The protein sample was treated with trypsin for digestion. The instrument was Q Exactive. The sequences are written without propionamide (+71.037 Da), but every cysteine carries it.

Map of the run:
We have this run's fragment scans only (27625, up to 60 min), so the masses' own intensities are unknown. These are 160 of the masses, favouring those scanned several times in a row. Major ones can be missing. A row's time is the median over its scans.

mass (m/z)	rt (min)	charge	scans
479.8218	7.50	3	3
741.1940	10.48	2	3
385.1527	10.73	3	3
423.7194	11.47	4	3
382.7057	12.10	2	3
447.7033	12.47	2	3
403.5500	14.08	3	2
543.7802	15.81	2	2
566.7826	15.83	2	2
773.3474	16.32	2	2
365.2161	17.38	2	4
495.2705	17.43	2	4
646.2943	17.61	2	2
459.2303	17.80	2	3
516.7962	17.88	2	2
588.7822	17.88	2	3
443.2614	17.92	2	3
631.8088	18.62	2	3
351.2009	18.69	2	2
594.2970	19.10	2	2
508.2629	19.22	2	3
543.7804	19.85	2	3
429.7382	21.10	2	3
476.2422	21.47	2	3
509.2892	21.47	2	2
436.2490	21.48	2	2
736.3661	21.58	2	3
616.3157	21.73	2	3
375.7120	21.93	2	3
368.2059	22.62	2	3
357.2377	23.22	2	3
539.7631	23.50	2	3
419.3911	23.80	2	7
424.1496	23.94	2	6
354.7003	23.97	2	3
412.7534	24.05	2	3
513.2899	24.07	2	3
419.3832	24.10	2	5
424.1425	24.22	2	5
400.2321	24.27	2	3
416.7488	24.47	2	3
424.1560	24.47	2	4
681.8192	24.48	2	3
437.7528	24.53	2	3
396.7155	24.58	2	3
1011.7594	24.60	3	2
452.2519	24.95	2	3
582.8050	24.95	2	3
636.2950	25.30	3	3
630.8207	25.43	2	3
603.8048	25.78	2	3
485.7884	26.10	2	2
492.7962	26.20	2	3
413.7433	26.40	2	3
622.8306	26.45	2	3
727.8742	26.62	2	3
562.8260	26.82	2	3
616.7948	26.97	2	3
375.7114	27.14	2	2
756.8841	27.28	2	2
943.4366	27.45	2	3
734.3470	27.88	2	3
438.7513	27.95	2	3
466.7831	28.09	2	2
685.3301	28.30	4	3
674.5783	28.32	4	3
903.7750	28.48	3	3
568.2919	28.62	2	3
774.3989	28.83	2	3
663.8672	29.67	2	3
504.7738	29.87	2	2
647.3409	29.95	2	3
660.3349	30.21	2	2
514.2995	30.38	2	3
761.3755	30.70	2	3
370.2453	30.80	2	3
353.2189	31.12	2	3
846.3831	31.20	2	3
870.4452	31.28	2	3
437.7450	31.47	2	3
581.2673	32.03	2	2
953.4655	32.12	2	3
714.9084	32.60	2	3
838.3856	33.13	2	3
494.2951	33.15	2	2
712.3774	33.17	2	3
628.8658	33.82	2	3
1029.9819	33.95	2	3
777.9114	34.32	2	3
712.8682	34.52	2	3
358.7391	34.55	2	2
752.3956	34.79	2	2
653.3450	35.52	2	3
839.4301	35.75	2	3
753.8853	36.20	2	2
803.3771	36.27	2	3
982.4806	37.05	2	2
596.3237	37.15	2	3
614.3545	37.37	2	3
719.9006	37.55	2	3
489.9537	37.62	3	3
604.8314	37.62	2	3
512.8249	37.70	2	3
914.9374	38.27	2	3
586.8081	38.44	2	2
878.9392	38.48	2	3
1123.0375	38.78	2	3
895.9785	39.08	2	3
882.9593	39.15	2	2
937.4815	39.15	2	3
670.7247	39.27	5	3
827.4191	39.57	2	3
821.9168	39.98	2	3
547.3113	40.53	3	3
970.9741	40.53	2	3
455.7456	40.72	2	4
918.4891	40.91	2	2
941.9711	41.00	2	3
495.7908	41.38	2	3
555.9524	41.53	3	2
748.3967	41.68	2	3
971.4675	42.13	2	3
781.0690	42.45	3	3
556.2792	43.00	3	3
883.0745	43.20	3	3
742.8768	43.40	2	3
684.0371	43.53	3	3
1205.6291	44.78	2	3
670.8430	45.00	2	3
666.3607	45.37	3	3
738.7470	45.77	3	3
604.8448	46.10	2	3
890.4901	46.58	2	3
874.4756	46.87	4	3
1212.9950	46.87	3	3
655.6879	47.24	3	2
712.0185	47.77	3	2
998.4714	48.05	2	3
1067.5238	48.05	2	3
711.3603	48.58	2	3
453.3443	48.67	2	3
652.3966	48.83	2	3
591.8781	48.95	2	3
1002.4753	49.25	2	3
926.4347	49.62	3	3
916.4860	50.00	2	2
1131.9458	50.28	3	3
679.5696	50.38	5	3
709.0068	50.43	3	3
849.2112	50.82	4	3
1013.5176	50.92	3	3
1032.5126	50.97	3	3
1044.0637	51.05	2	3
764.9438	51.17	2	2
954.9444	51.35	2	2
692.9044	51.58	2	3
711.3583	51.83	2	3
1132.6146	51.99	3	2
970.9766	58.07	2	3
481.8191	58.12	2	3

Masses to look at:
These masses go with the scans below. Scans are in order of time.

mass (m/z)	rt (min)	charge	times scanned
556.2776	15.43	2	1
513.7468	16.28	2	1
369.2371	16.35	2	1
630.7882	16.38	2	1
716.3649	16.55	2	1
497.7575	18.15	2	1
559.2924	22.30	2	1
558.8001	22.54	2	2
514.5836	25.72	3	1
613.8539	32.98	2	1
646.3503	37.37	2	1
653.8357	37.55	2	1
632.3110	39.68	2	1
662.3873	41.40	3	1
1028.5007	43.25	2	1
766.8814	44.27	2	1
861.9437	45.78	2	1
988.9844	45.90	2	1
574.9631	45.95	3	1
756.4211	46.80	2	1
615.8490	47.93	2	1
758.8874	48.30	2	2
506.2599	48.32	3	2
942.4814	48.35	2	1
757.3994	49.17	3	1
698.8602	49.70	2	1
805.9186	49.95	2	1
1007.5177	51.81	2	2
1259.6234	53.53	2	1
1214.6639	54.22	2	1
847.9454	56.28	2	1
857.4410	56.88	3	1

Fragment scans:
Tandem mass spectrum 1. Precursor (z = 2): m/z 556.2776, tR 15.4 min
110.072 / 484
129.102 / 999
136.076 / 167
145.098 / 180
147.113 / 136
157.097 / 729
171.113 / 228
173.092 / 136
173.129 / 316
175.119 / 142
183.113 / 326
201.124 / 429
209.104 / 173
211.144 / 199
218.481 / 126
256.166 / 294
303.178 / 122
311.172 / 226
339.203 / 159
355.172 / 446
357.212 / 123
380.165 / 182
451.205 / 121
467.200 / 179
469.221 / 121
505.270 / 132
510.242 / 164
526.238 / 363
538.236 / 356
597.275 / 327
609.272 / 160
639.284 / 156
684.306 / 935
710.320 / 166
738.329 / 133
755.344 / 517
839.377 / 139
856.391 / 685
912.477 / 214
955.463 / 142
Peak annotations: 355.17 y3; 469.22 y4; 526.24 y5; 597.28 y6; 684.31 y7; 755.34 y8; 856.39 y9; 955.46 y10; 157.10 b2; 256.17 b3; 357.21 b4; 451.21 y4-H2O; 339.20 b4-H2O; 129.10 a2; 145.10 internal TA-CO; 173.09 internal TA; 173.13 internal VT-CO; 183.11 internal VT-H2O; 201.12 internal VT; 209.10 internal HA; 380.17 internal AGNH; 110.07 imm. H
Best candidate: GVVTASAGNHAQ
Chance of being right: 99%

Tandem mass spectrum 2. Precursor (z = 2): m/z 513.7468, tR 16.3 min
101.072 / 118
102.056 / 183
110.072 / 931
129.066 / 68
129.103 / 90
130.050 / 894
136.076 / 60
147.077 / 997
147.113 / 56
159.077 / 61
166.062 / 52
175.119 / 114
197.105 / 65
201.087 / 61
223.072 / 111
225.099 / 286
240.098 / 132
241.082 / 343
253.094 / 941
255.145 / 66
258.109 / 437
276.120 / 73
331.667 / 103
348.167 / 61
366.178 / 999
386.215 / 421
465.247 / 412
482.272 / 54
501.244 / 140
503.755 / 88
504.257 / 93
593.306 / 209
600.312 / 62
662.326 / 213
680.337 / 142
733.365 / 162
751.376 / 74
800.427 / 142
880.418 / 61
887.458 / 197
Peak annotations: 147.08 y1; 276.12 y2; 253.09 b2; 366.18 b3; 465.25 b4; 593.31 b5; 680.34 b6; 751.38 b7; 880.42 b8; 129.07 y1-H2O; 130.05 y1-NH3; 258.11 y2-H2O; 348.17 b3-H2O; 662.33 b6-H2O; 331.67 b6-H2O 2+; 733.37 b7-H2O; 225.10 a2; 159.08 internal SA; 201.09 internal AE; 101.07 imm. Q; 102.06 imm. E; 110.07 imm. H
Best candidate: DHIVQSAEQ
Chance of being right: 99%

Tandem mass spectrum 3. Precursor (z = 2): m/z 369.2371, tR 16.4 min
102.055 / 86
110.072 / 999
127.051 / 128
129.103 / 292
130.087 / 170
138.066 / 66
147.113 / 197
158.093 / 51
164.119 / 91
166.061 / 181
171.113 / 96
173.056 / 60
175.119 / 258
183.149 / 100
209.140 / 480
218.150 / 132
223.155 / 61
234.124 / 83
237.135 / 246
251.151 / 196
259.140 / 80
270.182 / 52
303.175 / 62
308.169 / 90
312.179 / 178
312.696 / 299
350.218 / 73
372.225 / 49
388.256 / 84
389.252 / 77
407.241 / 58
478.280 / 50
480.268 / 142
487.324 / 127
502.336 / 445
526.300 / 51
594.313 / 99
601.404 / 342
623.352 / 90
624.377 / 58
Peak annotations: 147.11 y1; 218.15 y2; 388.26 y4; 487.32 y5; 624.38 y6; 312.70 y6 2+; 251.15 b2; 350.22 b3; 129.10 y1-H2O; 130.09 y1-NH3; 223.16 a2; 270.18 internal VAV; 308.17 internal HVA; 407.24 internal HVAV; 110.07 imm. H
Best candidate: IHVAVAK
Chance of being right: 99%

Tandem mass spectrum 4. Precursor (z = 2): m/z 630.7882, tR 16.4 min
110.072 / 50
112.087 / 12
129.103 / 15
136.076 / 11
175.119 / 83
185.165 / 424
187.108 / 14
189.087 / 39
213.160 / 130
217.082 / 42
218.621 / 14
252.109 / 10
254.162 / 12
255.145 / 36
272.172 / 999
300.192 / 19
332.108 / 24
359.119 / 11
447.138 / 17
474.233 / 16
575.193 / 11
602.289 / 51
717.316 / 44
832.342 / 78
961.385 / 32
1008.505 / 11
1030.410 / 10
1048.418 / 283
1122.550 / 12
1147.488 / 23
Peak annotations: 175.12 y1; 272.17 y2; 474.23 y4; 602.29 y5; 717.32 y6; 832.34 y7; 961.39 y8; 1048.42 y9; 1147.49 y10; 213.16 b2; 300.19 b3; 254.16 y2-H2O; 255.15 y2-NH3; 1030.41 y9-H2O; 185.17 a2; 187.11 internal VS; 189.09 internal SE-CO; 217.08 internal SE; 332.11 internal SED; 359.12 internal DDQ; 447.14 internal SEDD; 112.09 imm. R-NH3
Best candidate: LVSEDDQSDPR
Chance of being right: 99%

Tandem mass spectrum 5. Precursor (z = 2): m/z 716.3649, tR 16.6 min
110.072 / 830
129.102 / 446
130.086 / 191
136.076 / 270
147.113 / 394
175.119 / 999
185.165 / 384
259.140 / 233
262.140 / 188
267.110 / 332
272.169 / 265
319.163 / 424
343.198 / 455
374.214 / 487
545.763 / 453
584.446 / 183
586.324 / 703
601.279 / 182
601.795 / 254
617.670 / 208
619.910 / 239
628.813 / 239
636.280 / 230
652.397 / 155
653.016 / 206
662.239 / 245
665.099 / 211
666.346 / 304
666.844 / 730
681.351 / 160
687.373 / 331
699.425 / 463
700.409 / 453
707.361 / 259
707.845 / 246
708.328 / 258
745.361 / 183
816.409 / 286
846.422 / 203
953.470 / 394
Peak annotations: 147.11 y1; 262.14 y2; 319.16 y3; 586.32 y6; 687.37 y7; 816.41 y8; 953.47 y9; 545.76 y10 2+; 666.84 y12 2+; 745.36 b6; 846.42 b7; 129.10 y1-H2O; 130.09 y1-NH3; 601.28 y11-H2O 2+; 185.17 a2; 707.36 precursor-H2O 2+; 707.85 precursor-NH3 2+; 267.11 internal EH; 110.07 imm. H
Best candidate: VIEHHETPGLGDK
Chance of being right: 99%

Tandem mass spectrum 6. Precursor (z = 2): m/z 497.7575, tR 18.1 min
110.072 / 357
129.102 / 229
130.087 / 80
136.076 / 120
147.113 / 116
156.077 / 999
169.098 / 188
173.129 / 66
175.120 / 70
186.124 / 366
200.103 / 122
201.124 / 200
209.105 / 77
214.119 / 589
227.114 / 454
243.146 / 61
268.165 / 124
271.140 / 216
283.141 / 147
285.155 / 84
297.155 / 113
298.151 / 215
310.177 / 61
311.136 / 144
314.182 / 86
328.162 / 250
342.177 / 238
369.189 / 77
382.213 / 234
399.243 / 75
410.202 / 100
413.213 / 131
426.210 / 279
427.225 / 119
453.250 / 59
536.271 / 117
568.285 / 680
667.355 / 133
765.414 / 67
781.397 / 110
Peak annotations: 156.08 y1; 227.11 y2; 298.15 y3; 369.19 y4; 426.21 y5; 568.29 y7; 667.36 y8; 781.40 y9; 214.12 b3; 328.16 b4; 209.11 y2-H2O; 311.14 b4-NH3; 410.20 b5-NH3; 186.12 a3; 200.10 internal AAG; 271.14 internal GVN; 285.16 internal NVA; 110.07 imm. H
Best candidate: GGVNVAAGAAAH
Chance of being right: 99%

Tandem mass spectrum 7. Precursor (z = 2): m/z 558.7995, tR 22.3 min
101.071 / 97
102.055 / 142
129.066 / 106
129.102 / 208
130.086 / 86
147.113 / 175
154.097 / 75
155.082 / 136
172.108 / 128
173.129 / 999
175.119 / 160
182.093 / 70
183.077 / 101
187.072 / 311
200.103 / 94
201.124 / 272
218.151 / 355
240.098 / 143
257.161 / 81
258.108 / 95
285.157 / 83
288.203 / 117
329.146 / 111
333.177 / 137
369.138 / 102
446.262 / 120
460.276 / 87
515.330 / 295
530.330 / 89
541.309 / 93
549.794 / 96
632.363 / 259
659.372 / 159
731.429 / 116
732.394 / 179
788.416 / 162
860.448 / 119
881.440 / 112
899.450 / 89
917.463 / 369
Peak annotations: 147.11 y1; 218.15 y2; 333.18 y3; 446.26 y4; 632.36 y6; 731.43 y7; 200.10 b2; 899.45 b9; 129.10 y1-H2O; 130.09 y1-NH3; 201.12 y2-NH3; 182.09 b2-H2O; 183.08 b2-NH3; 240.10 b3-NH3; 369.14 b4-NH3; 881.44 b9-H2O; 101.07 a1; 172.11 a2; 549.79 precursor-H2O 2+; 258.11 internal AGE; 102.06 imm. E
Best candidate: QAGEVSVIDAK
Chance of being right: 99%

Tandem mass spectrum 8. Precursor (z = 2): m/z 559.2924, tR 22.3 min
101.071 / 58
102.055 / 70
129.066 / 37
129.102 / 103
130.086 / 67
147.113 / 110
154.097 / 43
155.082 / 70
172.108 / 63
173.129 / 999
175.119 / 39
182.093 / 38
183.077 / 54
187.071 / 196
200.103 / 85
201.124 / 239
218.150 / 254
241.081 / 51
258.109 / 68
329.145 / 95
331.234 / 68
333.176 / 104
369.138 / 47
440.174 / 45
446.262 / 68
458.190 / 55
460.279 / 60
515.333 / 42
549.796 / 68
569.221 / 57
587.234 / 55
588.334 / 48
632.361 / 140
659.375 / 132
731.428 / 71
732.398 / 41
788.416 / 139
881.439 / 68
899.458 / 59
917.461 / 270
Compared with scan 7, this peptide measures about 0.99 Da heavier. The peaks in common include that scan's y1, y2, y3, y4, y6 and y7.
Peak annotations: 147.11 y1; 218.15 y2; 333.18 y3; 446.26 y4; 632.36 y6; 731.43 y7; 258.11 b3; 129.10 y1-H2O; 130.09 y1-NH3; 201.12 y2-NH3; 183.08 b2-H2O; 241.08 b3-NH3; 369.14 b4-H2O; 102.06 a1
Best candidate: Q[+0.9840]AGEVSVIDAK
Chance of being right: 70%
Runners-up: QAGEVSVIDAK via the M+1 peak 5%

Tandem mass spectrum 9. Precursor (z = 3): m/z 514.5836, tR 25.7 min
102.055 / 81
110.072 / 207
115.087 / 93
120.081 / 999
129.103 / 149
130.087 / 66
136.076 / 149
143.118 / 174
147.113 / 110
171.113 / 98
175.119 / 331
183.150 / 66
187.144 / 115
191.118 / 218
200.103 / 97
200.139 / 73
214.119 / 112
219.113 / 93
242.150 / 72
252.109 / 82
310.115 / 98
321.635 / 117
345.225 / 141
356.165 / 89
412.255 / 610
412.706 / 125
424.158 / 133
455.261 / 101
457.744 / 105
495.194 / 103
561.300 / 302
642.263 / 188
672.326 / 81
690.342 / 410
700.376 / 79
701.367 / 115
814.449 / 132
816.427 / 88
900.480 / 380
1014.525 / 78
Peak annotations: 175.12 y1; 345.23 y3; 561.30 y5; 690.34 y6; 900.48 y8; 1014.53 y9; 219.11 b2; 642.26 b6; 321.64 b6 2+; 672.33 y6-H2O; 191.12 a2; 143.12 internal AV-CO; 171.11 internal AV; 252.11 internal HN; 310.12 internal GDH; 424.16 internal GDHN; 102.06 imm. E; 110.07 imm. H; 120.08 imm. F
Best candidate: FAGDHNPLESEAVR
Chance of being right: 99%

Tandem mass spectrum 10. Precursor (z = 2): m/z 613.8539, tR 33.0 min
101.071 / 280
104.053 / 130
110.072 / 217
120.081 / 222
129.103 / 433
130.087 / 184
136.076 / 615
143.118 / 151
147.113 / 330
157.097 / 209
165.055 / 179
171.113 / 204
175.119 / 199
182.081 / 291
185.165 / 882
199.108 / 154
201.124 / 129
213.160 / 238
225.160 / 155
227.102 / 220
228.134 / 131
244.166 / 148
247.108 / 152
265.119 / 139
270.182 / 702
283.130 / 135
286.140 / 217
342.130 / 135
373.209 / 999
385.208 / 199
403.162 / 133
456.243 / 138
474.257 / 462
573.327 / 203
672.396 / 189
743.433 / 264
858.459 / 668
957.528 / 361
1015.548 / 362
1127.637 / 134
Peak annotations: 147.11 y1; 373.21 y3; 474.26 y4; 573.33 y5; 672.40 y6; 743.43 y7; 858.46 y8; 957.53 y9; 1127.64 y11; 157.10 b2; 270.18 b3; 130.09 y1-NH3; 456.24 y4-H2O; 129.10 a2; 143.12 internal GL-CO; 171.11 internal GL; 185.17 internal LV-CO; 199.11 internal TP; 201.12 internal VT; 213.16 internal LV; 227.10 internal PE; 286.14 internal VDA; 385.21 internal GLVD
Best candidate: VGLVDAVVTPEK
Chance of being right: 99%

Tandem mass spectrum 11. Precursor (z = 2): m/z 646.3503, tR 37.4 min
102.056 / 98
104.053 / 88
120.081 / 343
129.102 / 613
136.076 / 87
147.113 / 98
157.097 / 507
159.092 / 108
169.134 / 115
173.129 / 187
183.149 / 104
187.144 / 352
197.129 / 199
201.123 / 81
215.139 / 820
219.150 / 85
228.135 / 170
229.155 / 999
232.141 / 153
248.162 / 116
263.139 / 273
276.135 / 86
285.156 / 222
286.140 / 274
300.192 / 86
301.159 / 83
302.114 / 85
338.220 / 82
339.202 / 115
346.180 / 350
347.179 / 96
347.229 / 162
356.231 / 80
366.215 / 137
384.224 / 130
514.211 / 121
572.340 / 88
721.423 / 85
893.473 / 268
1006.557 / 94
Peak annotations: 147.11 y1; 248.16 y2; 347.23 y3; 721.42 y7; 893.47 y9; 1006.56 y10; 157.10 b2; 286.14 b3; 129.10 a2; 276.14 internal GFA; 300.19 internal VVT; 102.06 imm. E; 120.08 imm. F
Best candidate: GVEIGDGFAVVTK
Chance of being right: 99%

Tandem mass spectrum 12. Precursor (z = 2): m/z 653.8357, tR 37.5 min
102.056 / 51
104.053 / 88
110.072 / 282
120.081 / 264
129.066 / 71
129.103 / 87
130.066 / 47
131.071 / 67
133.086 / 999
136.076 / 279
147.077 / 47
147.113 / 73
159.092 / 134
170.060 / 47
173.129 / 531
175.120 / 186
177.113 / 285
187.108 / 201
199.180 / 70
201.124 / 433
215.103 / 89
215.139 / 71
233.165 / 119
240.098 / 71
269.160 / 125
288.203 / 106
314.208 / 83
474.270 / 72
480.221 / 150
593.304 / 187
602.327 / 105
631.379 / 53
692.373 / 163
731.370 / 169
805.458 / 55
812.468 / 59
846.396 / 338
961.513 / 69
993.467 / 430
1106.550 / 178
Peak annotations: 175.12 y1; 288.20 y2; 474.27 y4; 602.33 y5; 731.37 y6; 846.40 y7; 993.47 y8; 1106.55 y9; 201.12 b2; 314.21 b3; 173.13 a2; 102.06 imm. E; 120.08 imm. F
Best candidate: SLLFDEQGEIR
Chance of being right: 99%

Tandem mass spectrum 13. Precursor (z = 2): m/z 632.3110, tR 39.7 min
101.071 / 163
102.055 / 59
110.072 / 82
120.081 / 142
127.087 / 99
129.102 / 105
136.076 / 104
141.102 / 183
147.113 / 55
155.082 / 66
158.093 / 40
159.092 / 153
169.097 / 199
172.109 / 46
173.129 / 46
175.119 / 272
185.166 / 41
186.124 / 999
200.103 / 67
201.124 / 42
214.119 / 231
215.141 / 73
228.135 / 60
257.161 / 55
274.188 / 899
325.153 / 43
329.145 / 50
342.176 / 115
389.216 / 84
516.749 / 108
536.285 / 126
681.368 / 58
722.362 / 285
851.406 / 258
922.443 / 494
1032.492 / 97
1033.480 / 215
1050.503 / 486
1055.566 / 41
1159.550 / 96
Peak annotations: 175.12 y1; 274.19 y2; 389.22 y3; 536.29 y4; 722.36 y5; 851.41 y6; 922.44 y7; 1050.50 y8; 214.12 b2; 342.18 b3; 158.09 y1-NH3; 257.16 y2-NH3; 1032.49 y8-H2O; 1033.48 y8-NH3; 516.75 y8-H2O 2+; 325.15 b3-NH3; 186.12 a2; 172.11 internal QA-CO; 200.10 internal QA; 228.14 internal VQ; 329.15 internal QAE; 101.07 imm. Q; 102.06 imm. E; 120.08 imm. F; 159.09 imm. W
Best candidate: NVQAEWFDVR
Chance of being right: 99%

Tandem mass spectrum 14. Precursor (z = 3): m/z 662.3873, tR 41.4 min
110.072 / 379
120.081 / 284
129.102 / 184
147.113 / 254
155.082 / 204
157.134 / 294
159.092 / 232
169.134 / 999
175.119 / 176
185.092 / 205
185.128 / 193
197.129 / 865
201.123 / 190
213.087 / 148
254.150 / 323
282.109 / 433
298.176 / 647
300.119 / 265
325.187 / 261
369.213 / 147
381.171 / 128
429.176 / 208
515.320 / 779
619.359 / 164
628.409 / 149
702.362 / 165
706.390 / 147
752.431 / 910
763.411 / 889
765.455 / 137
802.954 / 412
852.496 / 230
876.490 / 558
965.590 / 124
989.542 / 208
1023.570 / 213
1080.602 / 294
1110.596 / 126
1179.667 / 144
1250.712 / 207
Peak annotations: 147.11 y1; 515.32 y5; 628.41 y6; 765.46 y7; 852.50 y8; 1080.60 y10; 1179.67 y11; 1250.71 y12; 752.43 y15 2+; 802.95 y16 2+; 185.13 b2; 129.10 y1-H2O; 201.12 y4-NH3 2+; 157.13 a2; 254.15 internal PGV; 298.18 internal PVT; 325.19 internal PGVA; 369.21 internal APVT; 110.07 imm. H
Best candidate: IAPVTPGVAVDLSHIPTAVK
Chance of being right: 99%

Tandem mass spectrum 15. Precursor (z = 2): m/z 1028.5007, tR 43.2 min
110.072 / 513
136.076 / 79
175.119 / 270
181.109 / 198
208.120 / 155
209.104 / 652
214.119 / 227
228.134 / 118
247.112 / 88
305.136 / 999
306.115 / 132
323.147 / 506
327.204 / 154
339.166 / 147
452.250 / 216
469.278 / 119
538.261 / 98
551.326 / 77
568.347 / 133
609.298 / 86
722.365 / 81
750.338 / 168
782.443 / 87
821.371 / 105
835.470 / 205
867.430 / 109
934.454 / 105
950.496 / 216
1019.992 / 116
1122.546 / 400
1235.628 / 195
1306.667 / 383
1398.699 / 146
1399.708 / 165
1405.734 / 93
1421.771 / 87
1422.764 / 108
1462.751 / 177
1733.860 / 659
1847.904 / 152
Peak annotations: 175.12 y1; 538.26 y4; 609.30 y5; 835.47 y7; 950.50 y8; 1122.55 y10; 1235.63 y11; 1306.67 y12; 1405.73 y13; 1462.75 y14; 1733.86 y16; 867.43 y16 2+; 1847.90 y17; 209.10 b2; 323.15 b3; 750.34 b7; 821.37 b8; 934.45 b9; 305.14 b3-H2O; 181.11 a2; 1019.99 precursor-NH3 2+; 228.13 internal GVA; 110.07 imm. H; 136.08 imm. Y
Best candidate: HANPCGVAIGDDILAAYER
Chance of being right: 99%

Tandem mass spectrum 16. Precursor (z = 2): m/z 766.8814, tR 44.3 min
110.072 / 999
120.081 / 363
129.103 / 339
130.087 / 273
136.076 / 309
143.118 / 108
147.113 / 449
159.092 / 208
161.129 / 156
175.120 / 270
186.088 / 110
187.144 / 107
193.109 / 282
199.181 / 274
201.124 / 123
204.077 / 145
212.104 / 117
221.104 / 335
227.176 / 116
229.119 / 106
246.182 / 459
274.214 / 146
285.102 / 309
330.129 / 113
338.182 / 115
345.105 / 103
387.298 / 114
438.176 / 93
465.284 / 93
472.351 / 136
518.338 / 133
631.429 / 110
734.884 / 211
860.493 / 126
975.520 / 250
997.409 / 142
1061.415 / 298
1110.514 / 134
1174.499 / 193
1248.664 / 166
Peak annotations: 147.11 y1; 246.18 y2; 472.35 y4; 1248.66 y11; 285.10 b2; 438.18 b7 2+; 1061.42 b9; 1174.50 b10; 129.10 y1-H2O; 130.09 y1-NH3; 221.10 b2-CH4SO; 734.88 precursor-CH4SO 2+; 199.18 internal LI-CO; 201.12 internal DL-CO; 227.18 internal LI; 229.12 internal DL; 110.07 imm. H; 120.08 imm. F; 159.09 imm. W
Best candidate: HM[+15.9949]GWFEAADLIVK
Chance of being right: 99%

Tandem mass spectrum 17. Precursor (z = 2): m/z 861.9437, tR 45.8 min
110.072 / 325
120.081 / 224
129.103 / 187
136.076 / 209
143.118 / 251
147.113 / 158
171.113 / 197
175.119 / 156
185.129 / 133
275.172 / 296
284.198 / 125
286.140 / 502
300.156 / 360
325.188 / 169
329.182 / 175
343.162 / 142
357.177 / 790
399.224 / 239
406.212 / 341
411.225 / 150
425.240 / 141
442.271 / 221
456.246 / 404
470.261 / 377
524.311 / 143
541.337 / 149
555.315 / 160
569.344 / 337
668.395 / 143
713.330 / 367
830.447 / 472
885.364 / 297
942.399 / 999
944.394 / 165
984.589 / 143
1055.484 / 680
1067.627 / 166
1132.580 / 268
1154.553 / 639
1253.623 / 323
Peak annotations: 147.11 y1; 275.17 y3; 406.21 y4; 713.33 y7; 942.40 y10; 1055.48 y11; 1154.55 y12; 1253.62 y13; 171.11 b2; 286.14 b3; 357.18 b4; 470.26 b5; 668.40 b7; 129.10 y1-H2O; 143.12 a2; 329.18 a4; 185.13 internal AL; 284.20 internal ALV; 300.16 internal IDA; 343.16 internal IGGD; 399.22 internal DALV; 136.08 imm. Y
Best candidate: GIDALVVIGGDGSYMGAK
Chance of being right: 99%

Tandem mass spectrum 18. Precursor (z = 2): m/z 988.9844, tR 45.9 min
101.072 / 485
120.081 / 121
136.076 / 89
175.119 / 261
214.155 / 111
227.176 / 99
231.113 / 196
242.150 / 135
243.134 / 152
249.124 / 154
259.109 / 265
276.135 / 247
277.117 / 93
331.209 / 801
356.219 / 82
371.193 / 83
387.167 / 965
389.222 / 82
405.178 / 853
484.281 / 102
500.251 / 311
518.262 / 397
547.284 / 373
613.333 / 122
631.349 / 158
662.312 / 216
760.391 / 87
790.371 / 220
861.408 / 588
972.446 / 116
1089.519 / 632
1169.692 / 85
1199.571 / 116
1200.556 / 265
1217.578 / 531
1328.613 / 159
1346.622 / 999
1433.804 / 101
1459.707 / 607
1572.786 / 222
Peak annotations: 175.12 y1; 331.21 y3; 547.28 y5; 662.31 y6; 790.37 y7; 861.41 y8; 1089.52 y10; 1217.58 y11; 1346.62 y12; 1459.71 y13; 1572.79 y14; 277.12 b2; 405.18 b3; 518.26 b4; 631.35 b5; 760.39 b6; 972.45 y9-H2O; 1199.57 y11-H2O; 1200.56 y11-NH3; 1328.61 y12-H2O; 259.11 b2-H2O; 387.17 b3-H2O; 500.25 b4-H2O; 613.33 b5-H2O; 249.12 a2; 214.16 internal QL-CO; 227.18 internal LL; 242.15 internal QL; 243.13 internal LE; 276.14 internal FQ; 356.22 internal LLE; 371.19 internal LEQ; 389.22 internal FQL; 484.28 internal QLLE; 101.07 imm. Q; 120.08 imm. F
Best candidate: EFQLLEQVEAQDTDGVR
Chance of being right: 99%

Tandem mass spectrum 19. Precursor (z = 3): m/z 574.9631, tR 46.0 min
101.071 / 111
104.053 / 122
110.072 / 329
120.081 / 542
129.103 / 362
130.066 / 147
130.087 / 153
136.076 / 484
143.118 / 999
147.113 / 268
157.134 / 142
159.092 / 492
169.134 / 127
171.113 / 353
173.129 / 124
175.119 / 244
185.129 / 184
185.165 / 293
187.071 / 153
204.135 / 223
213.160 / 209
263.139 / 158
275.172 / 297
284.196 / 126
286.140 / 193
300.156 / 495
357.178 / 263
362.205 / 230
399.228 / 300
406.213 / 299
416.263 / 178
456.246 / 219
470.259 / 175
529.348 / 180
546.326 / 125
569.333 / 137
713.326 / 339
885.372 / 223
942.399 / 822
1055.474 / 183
The same neutral mass as scan 17, in a different charge state and at about the same time. The peaks in common include that scan's b4, b5, y1, y3, y4, y7, y10 and y11.
Peak annotations: 147.11 y1; 275.17 y3; 406.21 y4; 713.33 y7; 885.37 y9; 942.40 y10; 1055.47 y11; 171.11 b2; 286.14 b3; 357.18 b4; 470.26 b5; 569.33 b6; 129.10 y1-H2O; 130.09 y1-NH3; 143.12 a2; 157.13 internal AL-CO; 185.13 internal AL; 185.17 internal LV-CO; 187.07 internal DA; 213.16 internal LV; 284.20 internal ALV; 300.16 internal IDA; 104.05 imm. M; 136.08 imm. Y
Best candidate: GIDALVVIGGDGSYMGAK
Chance of being right: 99%

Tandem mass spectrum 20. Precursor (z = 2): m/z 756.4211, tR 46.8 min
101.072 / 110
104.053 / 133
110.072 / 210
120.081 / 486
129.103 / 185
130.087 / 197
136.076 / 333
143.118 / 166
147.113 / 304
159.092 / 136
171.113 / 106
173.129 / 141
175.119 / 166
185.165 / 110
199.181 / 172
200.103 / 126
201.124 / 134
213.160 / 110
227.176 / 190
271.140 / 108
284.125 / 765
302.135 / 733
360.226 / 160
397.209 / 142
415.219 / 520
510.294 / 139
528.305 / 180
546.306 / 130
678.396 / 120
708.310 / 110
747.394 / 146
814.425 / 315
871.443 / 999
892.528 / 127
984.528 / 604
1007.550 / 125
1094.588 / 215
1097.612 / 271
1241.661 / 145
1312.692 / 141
Peak annotations: 147.11 y1; 360.23 y3; 546.31 y4; 814.43 y7; 871.44 y8; 984.53 y9; 1097.61 y10; 302.14 b3; 415.22 b4; 528.31 b5; 129.10 y1-H2O; 130.09 y1-NH3; 284.13 b3-H2O; 397.21 b4-H2O; 510.29 b5-H2O; 143.12 internal LG-CO; 171.11 internal LG; 185.17 internal VL-CO; 199.18 internal LL-CO; 213.16 internal VL; 227.18 internal LL; 159.09 imm. W
Best candidate: DSVLLLGGPNWNVK
Chance of being right: 90%
Apparently also in the isolation window: QAAFSDTIFVVGTR (2+), giving 175.12 y1; 200.10 b2; 271.14 b3; 678.40 y6; 892.53 y8; 1007.55 y9; 1094.59 y10; 1241.66 y11; 1312.69 y12

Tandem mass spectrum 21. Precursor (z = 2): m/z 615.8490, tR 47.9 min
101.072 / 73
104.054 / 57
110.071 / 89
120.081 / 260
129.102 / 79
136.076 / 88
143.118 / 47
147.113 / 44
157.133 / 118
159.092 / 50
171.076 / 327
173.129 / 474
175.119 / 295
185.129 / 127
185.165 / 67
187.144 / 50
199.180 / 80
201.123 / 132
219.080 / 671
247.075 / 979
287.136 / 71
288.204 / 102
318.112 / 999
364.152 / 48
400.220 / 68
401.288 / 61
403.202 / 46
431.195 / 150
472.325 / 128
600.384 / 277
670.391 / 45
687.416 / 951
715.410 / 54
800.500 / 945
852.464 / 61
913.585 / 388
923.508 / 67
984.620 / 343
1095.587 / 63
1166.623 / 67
Peak annotations: 175.12 y1; 288.20 y2; 401.29 y3; 472.33 y4; 600.38 y5; 687.42 y6; 800.50 y7; 913.59 y8; 984.62 y9; 247.08 b2; 318.11 b3; 431.20 b4; 670.39 y6-NH3; 219.08 a2; 403.20 a4; 157.13 internal AL-CO; 173.13 internal LS-CO; 185.13 internal AL; 201.12 internal LS; 287.14 internal SQA; 400.22 internal LSQA; 101.07 imm. Q; 104.05 imm. M
Best candidate: DMALLSQALIR
Chance of being right: 99%

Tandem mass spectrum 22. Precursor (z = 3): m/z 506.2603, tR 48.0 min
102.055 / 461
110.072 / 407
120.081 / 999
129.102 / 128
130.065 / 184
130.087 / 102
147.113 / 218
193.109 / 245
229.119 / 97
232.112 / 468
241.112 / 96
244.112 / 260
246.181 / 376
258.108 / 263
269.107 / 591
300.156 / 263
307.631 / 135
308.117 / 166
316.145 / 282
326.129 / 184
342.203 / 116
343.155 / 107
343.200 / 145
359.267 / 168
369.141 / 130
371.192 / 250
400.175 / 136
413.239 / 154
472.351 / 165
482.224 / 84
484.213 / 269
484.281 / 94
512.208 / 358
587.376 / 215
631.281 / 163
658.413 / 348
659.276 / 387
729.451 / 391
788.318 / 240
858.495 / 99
Against scan 16, the neutral mass is about 15.99 Da lighter. The peaks in common include that scan's y1, y2 and y4. Shifted by that mass: that scan's b2 to 269.11.
Peak annotations: 147.11 y1; 246.18 y2; 359.27 y3; 472.35 y4; 587.38 y5; 658.41 y6; 729.45 y7; 858.50 y8; 269.11 b2; 326.13 b3; 512.21 b4; 659.28 b5; 788.32 b6; 129.10 y1-H2O; 130.09 y1-NH3; 308.12 b3-H2O; 241.11 a2; 484.21 a4; 631.28 a5; 229.12 internal DL; 258.11 internal AAD; 300.16 internal ADL; 342.20 internal DLI; 371.19 internal AADL; 413.24 internal ADLI; 102.06 imm. E; 110.07 imm. H; 120.08 imm. F
Best candidate: HMGWFEAADLIVK
Chance of being right: 99%

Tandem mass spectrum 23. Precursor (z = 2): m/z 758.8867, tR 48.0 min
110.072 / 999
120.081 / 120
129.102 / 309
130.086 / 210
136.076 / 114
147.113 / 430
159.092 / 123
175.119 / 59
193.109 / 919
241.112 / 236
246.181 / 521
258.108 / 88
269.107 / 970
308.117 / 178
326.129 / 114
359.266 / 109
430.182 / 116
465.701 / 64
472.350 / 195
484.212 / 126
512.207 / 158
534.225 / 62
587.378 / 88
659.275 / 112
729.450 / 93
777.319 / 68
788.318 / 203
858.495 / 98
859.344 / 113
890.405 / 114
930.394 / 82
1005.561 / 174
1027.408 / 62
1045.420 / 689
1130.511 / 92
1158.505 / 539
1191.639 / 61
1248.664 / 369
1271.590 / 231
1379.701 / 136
The same neutral mass as scan 22, at another charge and at about the same time. Recurring here: scan 22's b6, y1, y2, y3, y4, y5, y7 and y8.
Peak annotations: 147.11 y1; 246.18 y2; 359.27 y3; 472.35 y4; 587.38 y5; 729.45 y7; 858.50 y8; 1005.56 y9; 1191.64 y10; 1248.66 y11; 1379.70 y12; 269.11 b2; 326.13 b3; 512.21 b4; 659.28 b5; 788.32 b6; 430.18 b7 2+; 930.39 b8; 465.70 b8 2+; 1045.42 b9; 1158.51 b10; 1271.59 b11; 129.10 y1-H2O; 130.09 y1-NH3; 308.12 b3-H2O; 1027.41 b9-H2O; 241.11 a2; 484.21 a4; 1130.51 a10; 258.11 internal AAD; 110.07 imm. H; 120.08 imm. F; 159.09 imm. W
Best candidate: HMGWFEAADLIVK
Chance of being right: 99%

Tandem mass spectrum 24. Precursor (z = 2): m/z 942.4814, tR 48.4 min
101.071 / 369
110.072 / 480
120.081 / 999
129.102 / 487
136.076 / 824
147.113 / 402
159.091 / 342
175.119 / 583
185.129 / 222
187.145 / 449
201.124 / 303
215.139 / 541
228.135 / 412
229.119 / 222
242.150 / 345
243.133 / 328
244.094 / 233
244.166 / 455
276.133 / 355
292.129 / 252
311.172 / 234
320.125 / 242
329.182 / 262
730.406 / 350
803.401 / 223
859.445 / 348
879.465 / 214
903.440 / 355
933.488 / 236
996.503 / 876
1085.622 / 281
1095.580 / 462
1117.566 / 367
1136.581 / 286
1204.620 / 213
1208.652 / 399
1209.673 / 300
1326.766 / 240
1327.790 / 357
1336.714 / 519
Peak annotations: 175.12 y1; 730.41 y5; 859.45 y6; 996.50 y7; 1095.58 y8; 1208.65 y9; 1336.71 y10; 320.13 b3; 292.13 a3; 101.07 imm. Q; 110.07 imm. H; 120.08 imm. F; 159.09 imm. W
Best candidate: GDFQVQLVHEWLQQR via the M+1 peak
Chance of being right: 95%

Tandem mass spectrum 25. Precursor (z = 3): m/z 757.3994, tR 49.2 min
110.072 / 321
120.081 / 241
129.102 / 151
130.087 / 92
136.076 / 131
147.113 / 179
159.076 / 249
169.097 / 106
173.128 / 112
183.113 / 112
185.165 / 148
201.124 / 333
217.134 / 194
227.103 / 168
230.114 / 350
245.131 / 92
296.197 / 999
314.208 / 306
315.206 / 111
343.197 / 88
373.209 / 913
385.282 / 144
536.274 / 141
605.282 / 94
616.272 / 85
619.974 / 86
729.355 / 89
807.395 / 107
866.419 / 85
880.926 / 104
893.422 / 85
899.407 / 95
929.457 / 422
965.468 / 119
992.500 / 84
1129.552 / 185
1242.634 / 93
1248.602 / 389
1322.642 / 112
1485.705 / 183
Peak annotations: 147.11 y1; 373.21 y3; 536.27 y4; 893.42 y7; 992.50 y8; 1129.55 y9; 1242.63 y10; 807.40 y14 2+; 880.93 y15 2+; 929.46 y16 2+; 201.12 b2; 314.21 b3; 129.10 y1-H2O; 130.09 y1-NH3; 183.11 b2-H2O; 296.20 b3-H2O; 173.13 a2; 217.13 internal PF-CO; 227.10 internal PE; 245.13 internal PF; 616.27 internal PFGNEA; 110.07 imm. H; 120.08 imm. F; 136.08 imm. Y
Best candidate: LSLVPFGNEAIHVDELYPEK
Chance of being right: 99%

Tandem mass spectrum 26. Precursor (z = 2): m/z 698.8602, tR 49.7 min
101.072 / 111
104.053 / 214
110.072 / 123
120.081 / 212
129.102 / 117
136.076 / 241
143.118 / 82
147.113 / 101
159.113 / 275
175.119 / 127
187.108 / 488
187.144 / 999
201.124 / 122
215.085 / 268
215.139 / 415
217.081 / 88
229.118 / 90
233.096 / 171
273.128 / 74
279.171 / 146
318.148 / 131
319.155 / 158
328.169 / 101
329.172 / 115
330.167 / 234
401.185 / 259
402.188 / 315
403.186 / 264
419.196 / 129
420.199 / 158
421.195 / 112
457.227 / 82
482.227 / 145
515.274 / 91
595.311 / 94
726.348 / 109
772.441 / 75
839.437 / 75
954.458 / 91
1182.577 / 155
Peak annotations: 147.11 y1; 482.23 y4; 595.31 y5; 726.35 y6; 839.44 y7; 954.46 y8; 1182.58 y10; 215.14 b2; 330.17 b3; 129.10 y1-H2O; 187.14 a2; 201.12 internal LD-CO; 229.12 internal LD; 457.23 internal LDLD; 104.05 imm. M; 136.08 imm. Y
Best candidate: TLDLDIMLYGDK
Chance of being right: 99%

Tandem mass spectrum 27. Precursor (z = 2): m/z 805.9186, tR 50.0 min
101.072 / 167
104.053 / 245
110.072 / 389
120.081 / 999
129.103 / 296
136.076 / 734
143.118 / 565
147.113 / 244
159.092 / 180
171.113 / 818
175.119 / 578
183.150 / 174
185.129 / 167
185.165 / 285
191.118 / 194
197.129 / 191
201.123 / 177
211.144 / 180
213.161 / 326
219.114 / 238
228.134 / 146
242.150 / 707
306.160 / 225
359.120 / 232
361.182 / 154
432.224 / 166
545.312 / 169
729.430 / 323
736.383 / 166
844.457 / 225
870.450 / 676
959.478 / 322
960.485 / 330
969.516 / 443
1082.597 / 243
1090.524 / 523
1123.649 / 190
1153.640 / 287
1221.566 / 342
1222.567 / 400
Peak annotations: 175.12 y1; 870.45 y8; 969.52 y9; 1082.60 y10; 1153.64 y11; 359.12 b4; 101.07 a2; 120.08 imm. F
Best candidate: AGDDVALVGFGSFTVR
Chance of being right: 90%

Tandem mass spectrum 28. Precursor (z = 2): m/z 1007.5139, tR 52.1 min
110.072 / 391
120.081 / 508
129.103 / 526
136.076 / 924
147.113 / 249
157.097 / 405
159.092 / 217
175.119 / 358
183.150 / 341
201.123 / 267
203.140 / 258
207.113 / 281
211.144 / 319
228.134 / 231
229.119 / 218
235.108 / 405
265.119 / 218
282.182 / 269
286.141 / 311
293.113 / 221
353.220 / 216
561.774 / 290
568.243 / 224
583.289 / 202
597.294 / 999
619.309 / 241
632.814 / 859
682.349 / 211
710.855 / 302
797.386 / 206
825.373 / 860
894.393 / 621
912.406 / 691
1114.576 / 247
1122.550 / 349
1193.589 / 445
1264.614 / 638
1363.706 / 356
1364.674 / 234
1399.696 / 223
Peak annotations: 203.14 y2; 201.12 b2; 568.24 b5; 825.37 b8; 912.41 b9; 1122.55 b11; 561.77 b11 2+; 1193.59 b12; 597.29 b12 2+; 1264.61 b13; 632.81 b13 2+; 1363.71 b14; 682.35 b14 2+; 710.86 b15 2+; 894.39 b9-H2O; 129.10 internal GV-CO; 157.10 internal GV; 183.15 internal PL-CO; 207.11 internal YA-CO; 211.14 internal PL; 228.13 internal AVG; 229.12 internal VE; 235.11 internal YA; 265.12 internal EY-CO; 282.18 internal PLA; 286.14 internal GVE; 293.11 internal EY; 353.22 internal PLAA; 110.07 imm. H; 136.08 imm. Y
Best candidate: LSDHDTGVSPLAAVGVEYAL
Chance of being right: 99%

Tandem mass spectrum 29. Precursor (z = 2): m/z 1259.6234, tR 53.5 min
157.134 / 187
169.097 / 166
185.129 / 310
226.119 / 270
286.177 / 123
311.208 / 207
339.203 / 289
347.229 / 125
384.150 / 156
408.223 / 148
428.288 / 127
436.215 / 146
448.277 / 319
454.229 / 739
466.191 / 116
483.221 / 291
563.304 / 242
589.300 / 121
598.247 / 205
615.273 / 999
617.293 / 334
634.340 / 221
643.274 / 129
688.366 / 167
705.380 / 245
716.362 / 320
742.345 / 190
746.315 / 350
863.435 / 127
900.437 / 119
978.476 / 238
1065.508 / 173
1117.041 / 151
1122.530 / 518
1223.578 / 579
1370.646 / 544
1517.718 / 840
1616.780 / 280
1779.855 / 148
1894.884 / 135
Peak annotations: 347.23 y3; 448.28 y4; 563.30 y5; 634.34 y6; 705.38 y7; 978.48 y10; 1065.51 y11; 1122.53 y12; 1223.58 y13; 1370.65 y14; 1517.72 y15; 1616.78 y16; 1779.86 y17; 1894.88 y18; 1117.04 y22 2+; 185.13 b2; 286.18 b3; 157.13 a2; 169.10 internal PA; 226.12 internal PAG; 339.20 internal PAGL; 454.23 internal PAGLD; 617.29 internal PAGLDY
Best candidate: ALTPAGLDYVFFTGSGSEAADTSLK
Chance of being right: 99%

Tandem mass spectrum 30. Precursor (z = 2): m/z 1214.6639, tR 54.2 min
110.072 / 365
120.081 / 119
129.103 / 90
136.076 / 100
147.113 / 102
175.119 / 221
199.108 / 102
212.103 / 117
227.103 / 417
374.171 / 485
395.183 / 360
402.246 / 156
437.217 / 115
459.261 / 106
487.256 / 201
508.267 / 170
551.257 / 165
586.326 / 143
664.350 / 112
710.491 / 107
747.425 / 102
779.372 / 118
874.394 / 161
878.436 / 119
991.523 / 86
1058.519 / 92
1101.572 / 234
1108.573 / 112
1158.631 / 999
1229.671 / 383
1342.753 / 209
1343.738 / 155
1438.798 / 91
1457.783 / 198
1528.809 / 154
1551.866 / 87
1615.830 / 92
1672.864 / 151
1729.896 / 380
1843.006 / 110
Peak annotations: 175.12 y1; 710.49 y6; 1438.80 y12; 1551.87 y13; 395.18 b3; 508.27 b4; 110.07 imm. H
Best candidate: AWHILQQLQQEDVEPVILLR
Chance of being right: 90%

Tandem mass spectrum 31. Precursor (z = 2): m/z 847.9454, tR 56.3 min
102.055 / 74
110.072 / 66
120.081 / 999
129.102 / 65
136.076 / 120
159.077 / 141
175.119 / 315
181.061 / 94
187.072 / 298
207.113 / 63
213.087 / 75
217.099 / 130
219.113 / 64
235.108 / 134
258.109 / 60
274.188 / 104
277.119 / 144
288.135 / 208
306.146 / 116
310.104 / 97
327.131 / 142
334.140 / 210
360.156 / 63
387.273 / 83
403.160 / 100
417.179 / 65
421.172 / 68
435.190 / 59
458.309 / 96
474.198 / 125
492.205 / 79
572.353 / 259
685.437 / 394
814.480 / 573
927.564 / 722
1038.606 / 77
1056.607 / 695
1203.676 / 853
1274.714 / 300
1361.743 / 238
Peak annotations: 175.12 y1; 274.19 y2; 387.27 y3; 458.31 y4; 572.35 y5; 685.44 y6; 814.48 y7; 927.56 y8; 1056.61 y9; 1203.68 y10; 1274.71 y11; 1361.74 y12; 187.07 b2; 334.14 b3; 421.17 b4; 492.21 b5; 403.16 b4-H2O; 474.20 b5-H2O; 159.08 a2; 306.15 a3; 207.11 internal FS-CO; 217.10 internal FS-H2O; 219.11 internal AF; 235.11 internal FS; 277.12 internal EF; 435.19 internal EFSA; 102.06 imm. E; 120.08 imm. F
Best candidate: GEFSAFELELNALVR
Chance of being right: 99%

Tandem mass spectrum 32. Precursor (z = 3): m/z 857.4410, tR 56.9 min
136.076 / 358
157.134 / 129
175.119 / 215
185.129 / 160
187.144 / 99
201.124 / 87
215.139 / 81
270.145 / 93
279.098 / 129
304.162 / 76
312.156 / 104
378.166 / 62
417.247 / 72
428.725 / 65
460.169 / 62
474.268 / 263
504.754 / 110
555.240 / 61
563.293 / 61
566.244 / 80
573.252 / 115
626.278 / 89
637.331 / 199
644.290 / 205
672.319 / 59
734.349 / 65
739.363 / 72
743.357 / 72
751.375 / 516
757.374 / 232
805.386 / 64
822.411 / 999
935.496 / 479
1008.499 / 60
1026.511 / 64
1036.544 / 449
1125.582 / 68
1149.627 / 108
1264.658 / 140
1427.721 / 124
Peak annotations: 175.12 y1; 304.16 y2; 417.25 y3; 474.27 y4; 637.33 y5; 751.38 y6; 822.41 y7; 935.50 y8; 1036.54 y9; 1149.63 y10; 1264.66 y11; 1427.72 y12; 185.13 b2; 573.25 b6; 644.29 b7; 757.37 b8; 734.35 y6-NH3; 805.39 y7-NH3; 555.24 b6-H2O; 626.28 b7-H2O; 739.36 b8-H2O; 1026.51 b11-H2O; 1125.58 b12-H2O; 157.13 a2; 187.14 internal LT-CO; 201.12 internal VT; 215.14 internal LT; 279.10 internal YD; 378.17 internal VYD; 136.08 imm. Y
Best candidate: LADGSEALVTSVYDLTLANYGLER
Chance of being right: 99%

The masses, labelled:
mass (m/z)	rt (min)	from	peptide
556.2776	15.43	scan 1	GVVTASAGNHAQ
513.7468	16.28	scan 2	DHIVQSAEQ
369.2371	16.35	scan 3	IHVAVAK
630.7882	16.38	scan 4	LVSEDDQSDPR
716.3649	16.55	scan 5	VIEHHETPGLGDK
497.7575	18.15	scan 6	GGVNVAAGAAAH
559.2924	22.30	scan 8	Q[+0.9840]AGEVSVIDAK (uncertain)
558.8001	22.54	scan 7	QAGEVSVIDAK
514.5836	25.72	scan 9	FAGDHNPLESEAVR
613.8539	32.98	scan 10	VGLVDAVVTPEK
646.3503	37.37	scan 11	GVEIGDGFAVVTK
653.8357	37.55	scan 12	SLLFDEQGEIR
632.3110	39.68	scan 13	NVQAEWFDVR
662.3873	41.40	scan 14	IAPVTPGVAVDLSHIPTAVK
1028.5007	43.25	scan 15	HANPCGVAIGDDILAAYER
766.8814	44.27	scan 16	HM[+15.9949]GWFEAADLIVK
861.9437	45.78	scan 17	GIDALVVIGGDGSYMGAK
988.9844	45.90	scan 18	EFQLLEQVEAQDTDGVR
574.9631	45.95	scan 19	GIDALVVIGGDGSYMGAK
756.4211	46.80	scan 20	DSVLLLGGPNWNVK
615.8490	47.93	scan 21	DMALLSQALIR
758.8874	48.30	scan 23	HMGWFEAADLIVK
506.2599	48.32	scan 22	HMGWFEAADLIVK
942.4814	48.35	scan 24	GDFQVQLVHEWLQQR via the M+1 peak
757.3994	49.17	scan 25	LSLVPFGNEAIHVDELYPEK
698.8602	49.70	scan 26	TLDLDIMLYGDK
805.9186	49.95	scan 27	AGDDVALVGFGSFTVR
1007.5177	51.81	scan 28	LSDHDTGVSPLAAVGVEYAL
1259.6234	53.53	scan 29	ALTPAGLDYVFFTGSGSEAADTSLK
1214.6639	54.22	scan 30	AWHILQQLQQEDVEPVILLR
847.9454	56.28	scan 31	GEFSAFELELNALVR
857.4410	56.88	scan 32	LADGSEALVTSVYDLTLANYGLER